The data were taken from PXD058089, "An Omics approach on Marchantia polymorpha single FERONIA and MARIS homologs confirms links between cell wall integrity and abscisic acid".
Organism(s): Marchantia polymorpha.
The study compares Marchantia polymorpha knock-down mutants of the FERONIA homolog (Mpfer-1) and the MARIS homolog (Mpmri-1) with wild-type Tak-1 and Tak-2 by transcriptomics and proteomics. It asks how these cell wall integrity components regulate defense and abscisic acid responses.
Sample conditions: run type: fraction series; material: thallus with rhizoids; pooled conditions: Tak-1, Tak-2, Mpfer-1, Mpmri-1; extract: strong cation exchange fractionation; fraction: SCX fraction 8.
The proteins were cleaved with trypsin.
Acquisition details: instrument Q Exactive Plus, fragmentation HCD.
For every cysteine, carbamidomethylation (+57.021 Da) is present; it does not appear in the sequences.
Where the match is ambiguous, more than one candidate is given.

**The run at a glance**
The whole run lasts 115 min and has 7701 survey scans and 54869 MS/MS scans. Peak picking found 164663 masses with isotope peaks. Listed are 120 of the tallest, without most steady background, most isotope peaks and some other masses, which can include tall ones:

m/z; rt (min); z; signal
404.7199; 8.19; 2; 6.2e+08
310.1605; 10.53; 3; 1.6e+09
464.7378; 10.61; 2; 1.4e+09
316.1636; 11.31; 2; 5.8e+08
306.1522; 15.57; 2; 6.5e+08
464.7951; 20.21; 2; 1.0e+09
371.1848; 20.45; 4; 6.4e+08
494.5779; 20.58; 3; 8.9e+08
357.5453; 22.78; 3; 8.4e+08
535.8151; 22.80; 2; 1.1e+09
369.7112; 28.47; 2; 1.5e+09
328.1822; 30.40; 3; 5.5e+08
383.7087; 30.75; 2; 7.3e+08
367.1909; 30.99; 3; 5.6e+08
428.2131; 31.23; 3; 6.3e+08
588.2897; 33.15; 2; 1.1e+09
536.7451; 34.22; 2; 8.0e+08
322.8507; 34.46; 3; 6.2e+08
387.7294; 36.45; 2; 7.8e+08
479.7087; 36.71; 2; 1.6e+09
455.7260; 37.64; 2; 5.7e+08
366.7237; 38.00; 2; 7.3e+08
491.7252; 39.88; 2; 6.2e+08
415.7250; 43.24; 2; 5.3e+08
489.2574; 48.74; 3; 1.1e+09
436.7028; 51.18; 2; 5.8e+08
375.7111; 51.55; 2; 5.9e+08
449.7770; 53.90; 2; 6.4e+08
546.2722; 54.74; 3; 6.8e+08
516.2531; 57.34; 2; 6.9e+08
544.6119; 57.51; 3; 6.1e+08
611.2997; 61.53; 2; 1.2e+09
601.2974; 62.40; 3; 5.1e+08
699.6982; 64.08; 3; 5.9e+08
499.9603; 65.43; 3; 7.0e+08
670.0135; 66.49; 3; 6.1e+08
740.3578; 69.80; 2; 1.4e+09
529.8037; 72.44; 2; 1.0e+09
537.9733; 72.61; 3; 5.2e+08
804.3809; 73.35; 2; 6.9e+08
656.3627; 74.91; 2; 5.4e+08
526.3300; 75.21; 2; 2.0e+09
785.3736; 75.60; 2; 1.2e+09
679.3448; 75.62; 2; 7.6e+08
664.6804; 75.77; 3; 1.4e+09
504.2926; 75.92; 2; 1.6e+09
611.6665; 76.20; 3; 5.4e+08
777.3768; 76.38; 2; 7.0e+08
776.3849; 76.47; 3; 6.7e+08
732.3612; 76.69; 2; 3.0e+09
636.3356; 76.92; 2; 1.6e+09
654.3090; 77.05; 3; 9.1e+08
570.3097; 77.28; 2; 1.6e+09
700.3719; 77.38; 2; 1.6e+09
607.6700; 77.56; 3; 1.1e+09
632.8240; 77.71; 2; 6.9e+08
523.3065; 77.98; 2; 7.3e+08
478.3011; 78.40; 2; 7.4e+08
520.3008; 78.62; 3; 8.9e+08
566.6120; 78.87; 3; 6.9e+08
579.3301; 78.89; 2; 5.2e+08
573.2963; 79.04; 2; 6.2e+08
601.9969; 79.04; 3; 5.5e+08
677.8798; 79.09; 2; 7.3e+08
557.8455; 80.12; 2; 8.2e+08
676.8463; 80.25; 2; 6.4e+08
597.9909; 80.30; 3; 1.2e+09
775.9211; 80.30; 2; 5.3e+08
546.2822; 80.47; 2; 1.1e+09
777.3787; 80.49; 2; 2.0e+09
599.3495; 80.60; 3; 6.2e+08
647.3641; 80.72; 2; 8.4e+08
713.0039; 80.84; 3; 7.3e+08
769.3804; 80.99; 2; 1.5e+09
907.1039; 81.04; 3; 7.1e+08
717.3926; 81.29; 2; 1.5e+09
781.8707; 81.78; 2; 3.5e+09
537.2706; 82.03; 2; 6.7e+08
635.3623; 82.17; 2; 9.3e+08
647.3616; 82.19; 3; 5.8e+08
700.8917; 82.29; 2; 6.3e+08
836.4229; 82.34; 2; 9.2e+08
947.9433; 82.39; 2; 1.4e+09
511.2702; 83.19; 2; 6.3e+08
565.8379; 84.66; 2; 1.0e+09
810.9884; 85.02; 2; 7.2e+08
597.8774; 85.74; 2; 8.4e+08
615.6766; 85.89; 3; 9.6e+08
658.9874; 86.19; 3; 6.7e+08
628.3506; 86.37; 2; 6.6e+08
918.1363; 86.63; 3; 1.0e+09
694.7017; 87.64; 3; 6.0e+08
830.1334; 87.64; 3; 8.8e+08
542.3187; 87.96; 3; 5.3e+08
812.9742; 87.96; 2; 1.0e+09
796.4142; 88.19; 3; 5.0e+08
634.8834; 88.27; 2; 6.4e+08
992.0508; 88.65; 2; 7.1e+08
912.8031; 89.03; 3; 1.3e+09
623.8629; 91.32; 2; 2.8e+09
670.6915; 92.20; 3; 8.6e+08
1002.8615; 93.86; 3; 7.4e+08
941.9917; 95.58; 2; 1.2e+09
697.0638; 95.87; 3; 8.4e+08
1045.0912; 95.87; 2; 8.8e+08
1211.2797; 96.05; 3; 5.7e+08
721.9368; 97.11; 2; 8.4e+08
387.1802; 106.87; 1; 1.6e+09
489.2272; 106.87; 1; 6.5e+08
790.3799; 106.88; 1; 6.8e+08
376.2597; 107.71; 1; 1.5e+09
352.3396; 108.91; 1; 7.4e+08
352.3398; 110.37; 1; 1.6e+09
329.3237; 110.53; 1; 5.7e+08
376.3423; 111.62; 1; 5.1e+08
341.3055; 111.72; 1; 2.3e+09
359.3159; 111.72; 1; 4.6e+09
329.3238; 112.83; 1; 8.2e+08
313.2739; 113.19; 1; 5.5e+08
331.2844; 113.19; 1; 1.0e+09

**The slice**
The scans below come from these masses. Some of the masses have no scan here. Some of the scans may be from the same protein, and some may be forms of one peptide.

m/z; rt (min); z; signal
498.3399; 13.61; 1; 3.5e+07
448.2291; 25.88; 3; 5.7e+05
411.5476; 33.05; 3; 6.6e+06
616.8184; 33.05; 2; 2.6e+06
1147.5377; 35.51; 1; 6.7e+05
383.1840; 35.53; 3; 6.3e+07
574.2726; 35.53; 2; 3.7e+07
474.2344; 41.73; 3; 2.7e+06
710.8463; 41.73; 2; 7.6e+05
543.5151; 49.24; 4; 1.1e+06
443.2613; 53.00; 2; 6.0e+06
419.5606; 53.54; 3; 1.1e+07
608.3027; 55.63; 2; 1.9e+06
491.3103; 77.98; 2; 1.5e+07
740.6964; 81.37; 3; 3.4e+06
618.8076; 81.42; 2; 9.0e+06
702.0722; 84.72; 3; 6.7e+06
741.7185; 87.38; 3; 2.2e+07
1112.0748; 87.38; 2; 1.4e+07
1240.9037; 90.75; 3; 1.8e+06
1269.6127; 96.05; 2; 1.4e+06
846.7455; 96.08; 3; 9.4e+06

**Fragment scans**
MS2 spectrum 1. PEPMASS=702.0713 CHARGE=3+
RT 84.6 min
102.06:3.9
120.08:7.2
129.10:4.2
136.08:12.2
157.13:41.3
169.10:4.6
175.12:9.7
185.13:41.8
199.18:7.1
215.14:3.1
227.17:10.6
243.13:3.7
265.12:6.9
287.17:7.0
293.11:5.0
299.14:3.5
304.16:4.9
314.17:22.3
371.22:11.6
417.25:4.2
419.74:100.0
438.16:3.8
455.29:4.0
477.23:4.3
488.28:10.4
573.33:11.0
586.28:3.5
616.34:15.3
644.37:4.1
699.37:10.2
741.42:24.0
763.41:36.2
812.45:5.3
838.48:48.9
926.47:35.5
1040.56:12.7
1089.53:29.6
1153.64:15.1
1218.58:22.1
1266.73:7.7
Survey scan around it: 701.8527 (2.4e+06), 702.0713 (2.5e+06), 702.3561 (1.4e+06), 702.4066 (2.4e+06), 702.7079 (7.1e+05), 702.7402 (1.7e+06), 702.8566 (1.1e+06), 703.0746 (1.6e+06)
Matched peaks: 175.12 is y1 | 573.33 is y5 | 287.17 is y5++ | 644.37 is y6 | 741.42 is y7 | 371.22 is y7++ | 838.48 is y8 | 419.74 is y8++ | 227.17 is b2 | 455.29 is b4 | 1040.56 is b10 | 1153.64 is b11 | 1266.73 is b12 | 199.18 is a2 | 169.10 is internal PA | 215.14 is internal LT | 243.13 is internal EL | 102.06 is Imm-E
Top hit: ILVELGDKGDLIPPAPSLTR
Assignment confidence: 0.90
Source protein: MHD1 domain-containing protein (Mp_4g07000, A0AAF6B799)
Apparently also in the isolation window: ALEYYFQALER/2 at m/z 701.85, with 185.13 is b2 | 304.16 is y2 | 314.17 is b3 | 417.25 is y3 | 477.23 is b4 | 488.28 is y4 | 616.34 is y5 | 763.41 is y6 | 926.47 is y7 | 1089.53 is y8 | 1218.58 is y9

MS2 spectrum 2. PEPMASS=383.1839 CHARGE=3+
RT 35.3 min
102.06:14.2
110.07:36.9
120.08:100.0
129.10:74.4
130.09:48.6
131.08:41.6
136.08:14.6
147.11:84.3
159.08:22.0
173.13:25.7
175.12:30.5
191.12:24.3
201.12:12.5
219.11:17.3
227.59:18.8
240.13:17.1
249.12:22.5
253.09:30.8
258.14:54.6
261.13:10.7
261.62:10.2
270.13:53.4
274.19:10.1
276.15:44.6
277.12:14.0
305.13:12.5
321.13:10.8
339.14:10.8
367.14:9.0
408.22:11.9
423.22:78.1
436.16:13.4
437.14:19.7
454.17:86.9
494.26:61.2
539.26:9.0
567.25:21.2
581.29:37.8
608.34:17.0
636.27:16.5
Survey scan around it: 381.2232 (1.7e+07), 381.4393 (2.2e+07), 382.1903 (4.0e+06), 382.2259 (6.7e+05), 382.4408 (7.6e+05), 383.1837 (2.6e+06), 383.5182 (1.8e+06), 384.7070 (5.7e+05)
Matched peaks: 147.11 is y1 | 276.15 is y2 | 423.22 is y3 | 494.26 is y4 | 581.29 is y5 | 339.14 is b3 | 454.17 is b4 | 227.59 is b4++ | 567.25 is b5 | 129.10 is y1-H2O | 130.09 is y1-NH3 | 258.14 is y2-H2O | 321.13 is b3-H2O | 436.16 is b4-H2O | 437.14 is b4-NH3 | 636.27 is b6-H2O | 131.08 is internal SA-CO | 159.08 is internal SA | 173.13 is internal LS-CO | 191.12 is internal AF-CO | 201.12 is internal LS | 219.11 is internal AF | 249.12 is internal FE-CO | 253.09 is internal HD | 277.12 is internal FE | 367.14 is internal NHD | 102.06 is Imm-E | 110.07 is Imm-H | 120.08 is Imm-F
Top hit: SNHDLSAFEK
Assignment confidence: 0.99
Source protein: glycine--tRNA ligase (AXG93_2852s1130, A0A176WKK4)

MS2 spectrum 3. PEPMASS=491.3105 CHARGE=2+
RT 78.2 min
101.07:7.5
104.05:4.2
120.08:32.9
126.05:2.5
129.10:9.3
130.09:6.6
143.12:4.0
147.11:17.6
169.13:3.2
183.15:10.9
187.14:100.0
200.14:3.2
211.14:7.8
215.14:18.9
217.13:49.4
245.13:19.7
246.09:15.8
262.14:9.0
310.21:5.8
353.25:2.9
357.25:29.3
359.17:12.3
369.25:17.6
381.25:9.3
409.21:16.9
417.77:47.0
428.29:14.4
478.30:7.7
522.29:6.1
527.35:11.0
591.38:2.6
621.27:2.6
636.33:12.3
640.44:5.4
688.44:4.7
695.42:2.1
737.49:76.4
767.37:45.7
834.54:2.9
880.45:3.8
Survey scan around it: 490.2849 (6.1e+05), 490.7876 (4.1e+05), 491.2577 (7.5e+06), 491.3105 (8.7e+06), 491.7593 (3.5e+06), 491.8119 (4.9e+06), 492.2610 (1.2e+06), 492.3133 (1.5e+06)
Matched peaks: 147.11 is y1 | 357.25 is y3 | 428.29 is y4 | 527.35 is y5 | 640.44 is y6 | 737.49 is y7 | 369.25 is y7++ | 834.54 is y8 | 417.77 is y8++ | 245.13 is b2 | 129.10 is y1-H2O | 130.09 is y1-NH3 | 217.13 is a2 | 183.15 is internal PI-CO | 211.14 is internal PI | 310.21 is internal PIV | 381.25 is internal PIVA | 478.30 is internal PPIVA | 120.08 is Imm-F
Top hit: FPPIVAPIK
Assignment confidence: 0.99
Source protein: glycine--tRNA ligase (AXG93_2852s1130, A0A176WKK4)
Apparently also in the isolation window: TLMNIFDK/2 at m/z 491.26, with 215.14 is b2 | 262.14 is y2 | 409.21 is y3 | 522.29 is y4 | 636.33 is y5 | 767.37 is y6 | 880.45 is y7

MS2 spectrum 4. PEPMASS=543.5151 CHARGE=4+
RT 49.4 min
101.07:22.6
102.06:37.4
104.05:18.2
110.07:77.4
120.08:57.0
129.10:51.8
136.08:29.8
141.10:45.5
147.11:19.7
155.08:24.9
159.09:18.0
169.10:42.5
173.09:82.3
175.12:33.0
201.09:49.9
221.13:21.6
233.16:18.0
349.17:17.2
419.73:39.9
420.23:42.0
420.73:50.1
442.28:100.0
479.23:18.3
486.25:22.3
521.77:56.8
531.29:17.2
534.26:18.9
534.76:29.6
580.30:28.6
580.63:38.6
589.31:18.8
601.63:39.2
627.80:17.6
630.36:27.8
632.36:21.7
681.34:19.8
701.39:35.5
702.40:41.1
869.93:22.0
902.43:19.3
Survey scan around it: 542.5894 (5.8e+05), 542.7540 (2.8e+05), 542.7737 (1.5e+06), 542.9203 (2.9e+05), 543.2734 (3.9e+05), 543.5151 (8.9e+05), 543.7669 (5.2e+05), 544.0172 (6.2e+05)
Matched peaks: 175.12 is y1 | 442.28 is y4 | 589.31 is y5 | 601.63 is y15+++ | 201.09 is b2 | 173.09 is a2 | 101.07 is Imm-Q | 102.06 is Imm-E | 104.05 is Imm-M | 110.07 is Imm-H
Top hit: AEPAPPLHHDIM[Oxidation]EQM[Oxidation]PGLR
Assignment confidence: 0.90
Source protein: Uncharacterized protein (AXG93_1783s1210, A0A176VDJ6)

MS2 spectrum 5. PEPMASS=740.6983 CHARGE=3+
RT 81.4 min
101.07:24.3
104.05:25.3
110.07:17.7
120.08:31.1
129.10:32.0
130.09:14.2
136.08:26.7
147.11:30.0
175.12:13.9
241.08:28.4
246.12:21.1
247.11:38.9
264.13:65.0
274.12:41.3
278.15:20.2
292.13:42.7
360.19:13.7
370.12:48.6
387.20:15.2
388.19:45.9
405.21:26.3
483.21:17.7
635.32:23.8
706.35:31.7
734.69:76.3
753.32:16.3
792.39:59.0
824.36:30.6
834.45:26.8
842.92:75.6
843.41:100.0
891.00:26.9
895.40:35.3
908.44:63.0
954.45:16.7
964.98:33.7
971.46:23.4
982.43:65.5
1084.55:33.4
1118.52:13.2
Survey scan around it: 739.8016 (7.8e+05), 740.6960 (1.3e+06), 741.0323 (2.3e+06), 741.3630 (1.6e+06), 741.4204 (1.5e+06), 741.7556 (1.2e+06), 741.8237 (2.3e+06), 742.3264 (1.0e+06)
Matched peaks: 147.11 is y1 | 278.15 is y2 | 635.32 is y5 | 706.35 is y6 | 843.41 is y7 | 971.46 is y8 | 1084.55 is y9 | 792.39 is y14++ | 842.92 is y15++ | 908.44 is y16++ | 964.98 is y17++ | 292.13 is b2 | 405.21 is b3 | 129.10 is y1-H2O | 130.09 is y1-NH3 | 954.45 is y8-NH3 | 274.12 is b2-H2O | 387.20 is b3-H2O | 388.19 is b3-NH3 | 1118.52 is b10-H2O | 101.07 is a1 | 264.13 is a2 | 734.69 is precursor-H2O+++ | 104.05 is Imm-M | 110.07 is Imm-H | 136.08 is Imm-Y
Top hit: QYIMTGEEALLQHATQQMK
Assignment confidence: 0.99
Source protein: MHD1 domain-containing protein (Mp_4g07000, A0AAF6B799)

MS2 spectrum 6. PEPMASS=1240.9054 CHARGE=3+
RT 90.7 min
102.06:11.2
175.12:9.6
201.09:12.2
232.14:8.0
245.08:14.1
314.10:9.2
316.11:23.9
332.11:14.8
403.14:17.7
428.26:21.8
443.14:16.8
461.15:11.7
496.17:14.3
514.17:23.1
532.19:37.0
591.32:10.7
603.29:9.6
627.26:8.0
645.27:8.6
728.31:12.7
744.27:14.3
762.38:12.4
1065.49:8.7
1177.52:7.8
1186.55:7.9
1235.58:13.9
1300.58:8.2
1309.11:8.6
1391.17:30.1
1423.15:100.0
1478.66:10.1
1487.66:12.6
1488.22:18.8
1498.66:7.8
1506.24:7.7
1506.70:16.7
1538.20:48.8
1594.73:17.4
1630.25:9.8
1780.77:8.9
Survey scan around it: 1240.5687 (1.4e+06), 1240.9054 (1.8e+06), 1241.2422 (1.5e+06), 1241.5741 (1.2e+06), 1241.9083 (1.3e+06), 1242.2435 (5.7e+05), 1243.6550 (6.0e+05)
Matched peaks: none made
Top hit: no confident match

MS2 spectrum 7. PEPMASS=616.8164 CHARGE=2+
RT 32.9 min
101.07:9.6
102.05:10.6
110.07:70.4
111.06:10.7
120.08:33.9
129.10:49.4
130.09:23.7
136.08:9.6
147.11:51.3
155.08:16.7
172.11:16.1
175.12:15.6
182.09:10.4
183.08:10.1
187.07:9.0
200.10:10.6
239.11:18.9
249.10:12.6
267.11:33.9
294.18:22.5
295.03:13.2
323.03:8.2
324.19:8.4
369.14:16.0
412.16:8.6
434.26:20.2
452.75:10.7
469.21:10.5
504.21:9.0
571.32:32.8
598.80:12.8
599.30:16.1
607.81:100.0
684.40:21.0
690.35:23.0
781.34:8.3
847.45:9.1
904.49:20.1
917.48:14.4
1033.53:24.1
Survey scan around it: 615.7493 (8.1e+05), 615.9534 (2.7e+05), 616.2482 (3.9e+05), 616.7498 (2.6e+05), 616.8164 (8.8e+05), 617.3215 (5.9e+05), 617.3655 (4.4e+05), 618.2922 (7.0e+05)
Matched peaks: 147.11 is y1 | 434.26 is y4 | 571.32 is y5 | 684.40 is y6 | 904.49 is y8 | 452.75 is y8++ | 1033.53 is y9 | 200.10 is b2 | 129.10 is y1-H2O | 130.09 is y1-NH3 | 182.09 is b2-H2O | 183.08 is b2-NH3 | 369.14 is b4-NH3 | 101.07 is a1 | 172.11 is a2 | 607.81 is precursor-H2O++ | 187.07 is internal EG | 102.05 is Imm-E | 110.07 is Imm-H | 136.08 is Imm-Y
Top hit: QAEGYIHSSLK
Assignment confidence: 0.99
Source protein: MHD1 domain-containing protein (Mp_4g07000, A0AAF6B799)

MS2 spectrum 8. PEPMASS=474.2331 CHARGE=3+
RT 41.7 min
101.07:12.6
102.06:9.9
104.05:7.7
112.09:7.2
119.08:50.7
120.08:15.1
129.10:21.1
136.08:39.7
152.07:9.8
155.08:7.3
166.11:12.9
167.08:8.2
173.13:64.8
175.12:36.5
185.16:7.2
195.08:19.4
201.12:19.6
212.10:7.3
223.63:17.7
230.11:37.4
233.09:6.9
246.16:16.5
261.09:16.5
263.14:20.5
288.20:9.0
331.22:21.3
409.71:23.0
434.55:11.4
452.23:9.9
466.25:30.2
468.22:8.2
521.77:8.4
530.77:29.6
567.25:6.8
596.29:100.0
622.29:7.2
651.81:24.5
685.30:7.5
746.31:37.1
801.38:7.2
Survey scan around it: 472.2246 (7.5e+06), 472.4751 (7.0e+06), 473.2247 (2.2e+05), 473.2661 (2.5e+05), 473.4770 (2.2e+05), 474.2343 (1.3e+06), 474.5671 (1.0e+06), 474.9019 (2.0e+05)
Matched peaks: 175.12 is y1 | 331.22 is y2 | 166.11 is y2++ | 223.63 is y3++ | 409.71 is y7++ | 466.25 is y8++ | 530.77 is y9++ | 596.29 is y10++ | 230.11 is b2 | 801.38 is y7-NH3 | 521.77 is y9-H2O++ | 651.81 is y11-NH3++ | 212.10 is b2-H2O | 173.13 is internal IS-CO | 201.12 is internal IS | 233.09 is internal ME-CO | 261.09 is internal ME | 101.07 is Imm-Q | 102.06 is Imm-E | 104.05 is Imm-M | 112.09 is Imm-R-NH3
Top hit: TQMEISVADDRR
Assignment confidence: 0.99
Source protein: MHD1 domain-containing protein (Mp_4g07000, A0AAF6B799)

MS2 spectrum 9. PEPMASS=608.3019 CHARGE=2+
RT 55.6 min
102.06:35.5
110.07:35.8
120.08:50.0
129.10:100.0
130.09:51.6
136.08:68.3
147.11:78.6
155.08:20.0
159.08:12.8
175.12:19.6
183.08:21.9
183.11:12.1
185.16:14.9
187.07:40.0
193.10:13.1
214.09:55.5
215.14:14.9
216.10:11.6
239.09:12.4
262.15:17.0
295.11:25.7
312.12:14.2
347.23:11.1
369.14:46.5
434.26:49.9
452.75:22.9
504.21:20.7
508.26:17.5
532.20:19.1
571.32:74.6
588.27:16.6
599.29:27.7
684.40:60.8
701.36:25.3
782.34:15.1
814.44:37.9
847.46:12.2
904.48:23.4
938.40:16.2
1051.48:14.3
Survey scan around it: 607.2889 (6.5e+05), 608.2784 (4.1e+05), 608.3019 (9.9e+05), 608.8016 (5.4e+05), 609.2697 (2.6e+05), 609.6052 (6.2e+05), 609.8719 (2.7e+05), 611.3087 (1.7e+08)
Compared with scan 7, this peptide measures about 17.03 Da lighter. Recurring here: that scan's y1, y4, y5, y6, y8 and y8++. Shifted by that mass: scan 7's b2 to 183.08.
Matched peaks: 147.11 is y1 | 347.23 is y3 | 434.26 is y4 | 571.32 is y5 | 684.40 is y6 | 847.46 is y7 | 904.48 is y8 | 452.75 is y8++ | 183.08 is b2 | 312.12 is b3 | 369.14 is b4 | 532.20 is b5 | 782.34 is b7 | 129.10 is y1-H2O | 130.09 is y1-NH3 | 508.26 is y9-H2O++ | 938.40 is b9-H2O | 1051.48 is b10-H2O | 155.08 is a2 | 504.21 is a5 | 599.29 is precursor-H2O++ | 159.08 is internal EG-CO | 187.07 is internal EG | 102.06 is Imm-E | 110.07 is Imm-H | 136.08 is Imm-Y
Top hit: [Gln->pyro-Glu]-QAEGYIHSSLK
Assignment confidence: 0.99
Source protein: MHD1 domain-containing protein (Mp_4g07000, A0AAF6B799)

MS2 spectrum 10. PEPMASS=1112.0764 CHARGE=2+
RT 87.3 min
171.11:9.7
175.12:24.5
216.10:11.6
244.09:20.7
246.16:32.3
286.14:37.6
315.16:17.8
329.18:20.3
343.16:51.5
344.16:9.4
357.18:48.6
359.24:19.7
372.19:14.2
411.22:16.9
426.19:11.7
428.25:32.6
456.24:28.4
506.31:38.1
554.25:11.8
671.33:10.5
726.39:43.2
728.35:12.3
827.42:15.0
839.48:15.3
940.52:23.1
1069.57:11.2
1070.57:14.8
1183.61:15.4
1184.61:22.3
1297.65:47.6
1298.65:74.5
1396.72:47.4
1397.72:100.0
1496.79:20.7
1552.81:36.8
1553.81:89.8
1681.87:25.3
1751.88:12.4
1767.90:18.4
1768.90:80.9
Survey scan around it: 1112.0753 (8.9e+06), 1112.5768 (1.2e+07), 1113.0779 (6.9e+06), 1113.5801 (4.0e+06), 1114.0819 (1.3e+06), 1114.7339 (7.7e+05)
Matched peaks: 175.12 is y1 | 246.16 is y2 | 359.24 is y3 | 506.31 is y4 | 726.39 is y6 | 839.48 is y7 | 940.52 is y8 | 1069.57 is y9 | 1183.61 is y10 | 1297.65 is y11 | 1396.72 is y12 | 1552.81 is y14 | 1767.90 is y16 | 171.11 is b2 | 286.14 is b3 | 357.18 is b4 | 456.24 is b5 | 671.33 is b7 | 728.35 is b8 | 827.42 is b9 | 329.18 is a4 | 428.25 is a5 | 216.10 is internal SQ | 244.09 is internal NE | 315.16 is internal VSQ | 343.16 is internal GDAV | 372.19 is internal VSQG | 1070.57 is y9 isotope | 1184.61 is y10 isotope | 1298.65 is y11 isotope
Top hit: IGDAVSQGVVNNETLGYFIAR
Assignment confidence: 0.99
Source protein: glycine--tRNA ligase (AXG93_2852s1130, A0A176WKK4)

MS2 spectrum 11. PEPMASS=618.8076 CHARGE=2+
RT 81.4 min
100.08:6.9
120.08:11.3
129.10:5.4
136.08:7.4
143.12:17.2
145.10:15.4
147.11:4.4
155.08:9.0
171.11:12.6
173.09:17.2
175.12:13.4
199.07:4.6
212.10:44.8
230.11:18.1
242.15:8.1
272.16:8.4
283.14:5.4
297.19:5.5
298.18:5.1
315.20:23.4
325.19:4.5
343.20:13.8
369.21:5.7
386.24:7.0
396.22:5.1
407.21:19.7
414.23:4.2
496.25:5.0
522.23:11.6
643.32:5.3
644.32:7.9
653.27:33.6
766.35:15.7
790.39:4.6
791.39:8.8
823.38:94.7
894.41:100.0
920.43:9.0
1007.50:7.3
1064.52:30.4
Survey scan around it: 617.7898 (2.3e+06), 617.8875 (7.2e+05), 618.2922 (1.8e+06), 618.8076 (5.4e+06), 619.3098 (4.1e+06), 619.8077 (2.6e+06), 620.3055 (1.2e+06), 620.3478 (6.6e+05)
Matched peaks: 175.12 is y1 | 407.21 is y3 | 522.23 is y4 | 653.27 is y5 | 766.35 is y6 | 823.38 is y7 | 894.41 is y8 | 1007.50 is y9 | 1064.52 is y10 | 173.09 is b2 | 230.11 is b3 | 343.20 is b4 | 414.23 is b5 | 155.08 is b2-H2O | 212.10 is b3-H2O | 325.19 is b4-H2O | 396.22 is b5-H2O | 145.10 is a2 | 315.20 is a4 | 386.24 is a5 | 171.11 is internal GL | 242.15 is internal GLA | 272.16 is internal TGL
Top hit: ATGLAGLMDTMR
Assignment confidence: 0.99
Source protein: MHD1 domain-containing protein (Mp_4g07000, A0AAF6B799)

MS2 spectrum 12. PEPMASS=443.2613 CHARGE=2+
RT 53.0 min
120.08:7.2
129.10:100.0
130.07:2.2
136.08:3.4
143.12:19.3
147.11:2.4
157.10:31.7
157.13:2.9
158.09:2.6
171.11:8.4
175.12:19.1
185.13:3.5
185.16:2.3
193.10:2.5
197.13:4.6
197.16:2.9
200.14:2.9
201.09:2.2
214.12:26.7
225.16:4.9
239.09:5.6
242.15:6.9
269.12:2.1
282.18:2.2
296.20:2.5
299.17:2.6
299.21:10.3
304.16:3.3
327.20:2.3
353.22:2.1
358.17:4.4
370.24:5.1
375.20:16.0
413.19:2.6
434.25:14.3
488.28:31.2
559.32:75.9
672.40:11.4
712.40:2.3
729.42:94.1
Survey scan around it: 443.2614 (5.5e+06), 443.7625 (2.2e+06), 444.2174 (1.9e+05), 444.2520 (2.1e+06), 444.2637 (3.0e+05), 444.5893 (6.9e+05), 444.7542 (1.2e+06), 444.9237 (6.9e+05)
Matched peaks: 175.12 is y1 | 304.16 is y2 | 375.20 is y3 | 488.28 is y4 | 559.32 is y5 | 672.40 is y6 | 729.42 is y7 | 157.10 is b2 | 214.12 is b3 | 327.20 is b4 | 158.09 is y1-NH3 | 358.17 is y3-NH3 | 712.40 is y7-NH3 | 129.10 is a2 | 299.21 is a4 | 434.25 is precursor-H2O++ | 143.12 is internal GL-CO | 157.13 is internal LA-CO | 171.11 is internal GL | 185.13 is internal LA | 201.09 is internal AE | 242.15 is internal GLA
Top hit: GVGLALAER
Assignment confidence: 0.99
Source protein: MHD1 domain-containing protein (Mp_4g07000, A0AAF6B799)

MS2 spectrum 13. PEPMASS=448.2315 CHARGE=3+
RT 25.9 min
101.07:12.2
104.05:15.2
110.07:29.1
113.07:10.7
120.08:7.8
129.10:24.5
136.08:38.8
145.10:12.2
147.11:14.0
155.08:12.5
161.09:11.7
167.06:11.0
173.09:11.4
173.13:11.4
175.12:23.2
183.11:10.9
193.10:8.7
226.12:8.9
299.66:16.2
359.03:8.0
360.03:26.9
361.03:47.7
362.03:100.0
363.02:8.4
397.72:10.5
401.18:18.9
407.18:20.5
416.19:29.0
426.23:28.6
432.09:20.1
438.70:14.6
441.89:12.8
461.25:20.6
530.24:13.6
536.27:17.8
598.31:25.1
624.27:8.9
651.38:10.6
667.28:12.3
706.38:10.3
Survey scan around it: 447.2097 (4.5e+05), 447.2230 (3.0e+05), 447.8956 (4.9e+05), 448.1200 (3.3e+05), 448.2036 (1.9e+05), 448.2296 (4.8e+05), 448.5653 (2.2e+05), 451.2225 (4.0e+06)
Matched peaks: 175.12 is y1 | 461.25 is y4 | 598.31 is y5 | 299.66 is y5++ | 397.72 is y7++ | 426.23 is y8++ | 536.27 is y10++ | 530.24 is b6-H2O | 101.07 is a1 | 441.89 is precursor-H2O+++ | 110.07 is Imm-H | 136.08 is Imm-Y
Top hit: QAAGYGPVHTNAR picked at isotope +1
Assignment confidence: 0.90
Source protein: Uncharacterized protein (AXG93_1783s1210, A0A176VDJ6)

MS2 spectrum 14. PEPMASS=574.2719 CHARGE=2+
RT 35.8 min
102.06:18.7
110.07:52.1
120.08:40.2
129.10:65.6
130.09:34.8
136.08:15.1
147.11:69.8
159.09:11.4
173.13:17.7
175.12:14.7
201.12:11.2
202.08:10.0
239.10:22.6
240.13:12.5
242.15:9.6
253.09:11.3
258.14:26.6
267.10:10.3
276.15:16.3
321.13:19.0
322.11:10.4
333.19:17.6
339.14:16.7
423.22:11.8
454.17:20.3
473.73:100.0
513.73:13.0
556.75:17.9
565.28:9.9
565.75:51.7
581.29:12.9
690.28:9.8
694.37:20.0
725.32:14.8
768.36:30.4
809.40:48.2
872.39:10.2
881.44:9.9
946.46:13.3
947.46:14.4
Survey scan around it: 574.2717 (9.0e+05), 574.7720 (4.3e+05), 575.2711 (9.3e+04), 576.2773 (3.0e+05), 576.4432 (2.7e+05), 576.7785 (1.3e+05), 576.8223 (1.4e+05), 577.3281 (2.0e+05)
Same neutral mass as scan 2, in a different charge state and at about the same time. Shared peaks include that scan's b3, b4, y1, y2, y3 and y5.
Matched peaks: 147.11 is y1 | 276.15 is y2 | 423.22 is y3 | 581.29 is y5 | 694.37 is y6 | 809.40 is y7 | 946.46 is y8 | 473.73 is y8++ | 202.08 is b2 | 339.14 is b3 | 454.17 is b4 | 725.32 is b7 | 872.39 is b8 | 129.10 is y1-H2O | 130.09 is y1-NH3 | 258.14 is y2-H2O | 321.13 is b3-H2O | 322.11 is b3-NH3 | 565.75 is precursor-NH3++ | 173.13 is internal LS-CO | 201.12 is internal LS | 253.09 is internal HD | 102.06 is Imm-E | 110.07 is Imm-H | 120.08 is Imm-F | 947.46 is y8 isotope
Top hit: SNHDLSAFEK
Assignment confidence: 0.99
Source protein: glycine--tRNA ligase (AXG93_2852s1130, A0A176WKK4)

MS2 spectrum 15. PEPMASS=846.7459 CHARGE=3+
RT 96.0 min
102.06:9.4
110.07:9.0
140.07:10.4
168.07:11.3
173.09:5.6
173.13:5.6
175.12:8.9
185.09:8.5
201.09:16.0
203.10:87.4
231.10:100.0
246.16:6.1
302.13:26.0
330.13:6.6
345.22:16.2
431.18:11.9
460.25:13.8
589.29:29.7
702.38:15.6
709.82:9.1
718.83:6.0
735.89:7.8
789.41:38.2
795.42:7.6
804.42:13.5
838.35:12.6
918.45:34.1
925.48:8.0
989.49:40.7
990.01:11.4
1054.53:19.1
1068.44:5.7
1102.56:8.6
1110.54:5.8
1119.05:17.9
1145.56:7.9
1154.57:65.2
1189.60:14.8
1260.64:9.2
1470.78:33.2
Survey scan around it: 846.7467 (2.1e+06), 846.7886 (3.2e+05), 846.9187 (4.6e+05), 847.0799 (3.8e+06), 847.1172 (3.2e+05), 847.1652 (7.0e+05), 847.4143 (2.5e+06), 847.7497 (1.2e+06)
Matched peaks: 175.12 is y1 | 246.16 is y2 | 345.22 is y3 | 460.25 is y4 | 589.29 is y5 | 702.38 is y6 | 789.41 is y7 | 918.45 is y8 | 989.49 is y9 | 1102.56 is y10 | 1189.60 is y11 | 1260.64 is y12 | 1470.78 is y14 | 735.89 is y14++ | 804.42 is y15++ | 925.48 is y17++ | 990.01 is y18++ | 1054.53 is y19++ | 1119.05 is y20++ | 1154.57 is y21++ | 231.10 is b2 | 302.13 is b3 | 431.18 is b4 | 1068.44 is b9 | 718.83 is b13++ | 795.42 is y15-H2O++ | 1110.54 is y20-NH3++ | 1145.56 is y21-H2O++ | 709.82 is b13-H2O++ | 203.10 is a2 | 173.09 is internal EA-CO | 201.09 is internal EA | 330.13 is internal EAE | 102.06 is Imm-E | 110.07 is Imm-H
Top hit: TEAEEELEHPLASLAESIEDVAR
Assignment confidence: 0.99
Source protein: MHD1 domain-containing protein (Mp_4g07000, A0AAF6B799)

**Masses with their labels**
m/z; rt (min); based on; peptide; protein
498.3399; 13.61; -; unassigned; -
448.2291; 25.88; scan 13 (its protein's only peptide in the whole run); QAAGYGPVHTNAR picked at isotope +1; Uncharacterized protein (A0A176VDJ6) (rests on one peptide)
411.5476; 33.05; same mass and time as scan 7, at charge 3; QAEGYIHSSLK; MHD1 domain-containing protein (A0AAF6B799)
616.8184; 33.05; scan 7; QAEGYIHSSLK; MHD1 domain-containing protein (A0AAF6B799)
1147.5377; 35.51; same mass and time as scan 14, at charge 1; SNHDLSAFEK; glycine--tRNA ligase (A0A176WKK4)
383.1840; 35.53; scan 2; SNHDLSAFEK; glycine--tRNA ligase (A0A176WKK4)
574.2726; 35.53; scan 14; SNHDLSAFEK; glycine--tRNA ligase (A0A176WKK4)
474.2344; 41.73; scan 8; TQMEISVADDRR; MHD1 domain-containing protein (A0AAF6B799)
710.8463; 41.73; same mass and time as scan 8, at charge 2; TQMEISVADDRR; MHD1 domain-containing protein (A0AAF6B799)
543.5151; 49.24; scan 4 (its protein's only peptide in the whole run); AEPAPPLHHDIM[Oxidation]EQM[Oxidation]PGLR; Uncharacterized protein (A0A176VDJ6) (rests on one peptide)
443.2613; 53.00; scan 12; GVGLALAER; MHD1 domain-containing protein (A0AAF6B799)
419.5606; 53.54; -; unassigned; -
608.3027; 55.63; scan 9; [Gln->pyro-Glu]-QAEGYIHSSLK; MHD1 domain-containing protein (A0AAF6B799)
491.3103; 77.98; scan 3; FPPIVAPIK; glycine--tRNA ligase (A0A176WKK4)
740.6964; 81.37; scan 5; QYIMTGEEALLQHATQQMK; MHD1 domain-containing protein (A0AAF6B799)
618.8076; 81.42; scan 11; ATGLAGLMDTMR; MHD1 domain-containing protein (A0AAF6B799)
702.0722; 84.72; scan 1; ILVELGDKGDLIPPAPSLTR; MHD1 domain-containing protein (A0AAF6B799)
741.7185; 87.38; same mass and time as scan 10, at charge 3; IGDAVSQGVVNNETLGYFIAR; glycine--tRNA ligase (A0A176WKK4)
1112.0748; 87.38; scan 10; IGDAVSQGVVNNETLGYFIAR; glycine--tRNA ligase (A0A176WKK4)
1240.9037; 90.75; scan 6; unassigned; -
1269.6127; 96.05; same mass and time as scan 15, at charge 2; TEAEEELEHPLASLAESIEDVAR; MHD1 domain-containing protein (A0AAF6B799)
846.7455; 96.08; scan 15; TEAEEELEHPLASLAESIEDVAR; MHD1 domain-containing protein (A0AAF6B799)

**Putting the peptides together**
- Scans 1, 5, 7, 8, 9, 11, 12 and 15: 7 peptides of MHD1 domain-containing protein (Mp_4g07000, A0AAF6B799). These scans cover residues 235-258, 363-371, 447-465, 565-575, 589-611 and 786-805 of its 1114 residues.
- Scans 2, 3, 10 and 14: 3 peptides of glycine--tRNA ligase (AXG93_2852s1130, A0A176WKK4). These scans cover residues 353-373, 437-446 and 573-581 of its 696 residues.
- Scans 4 and 13: 2 peptides of Uncharacterized protein (AXG93_1783s1210, A0A176VDJ6). These scans cover residues 14-32 and 455-467 of its 539 residues.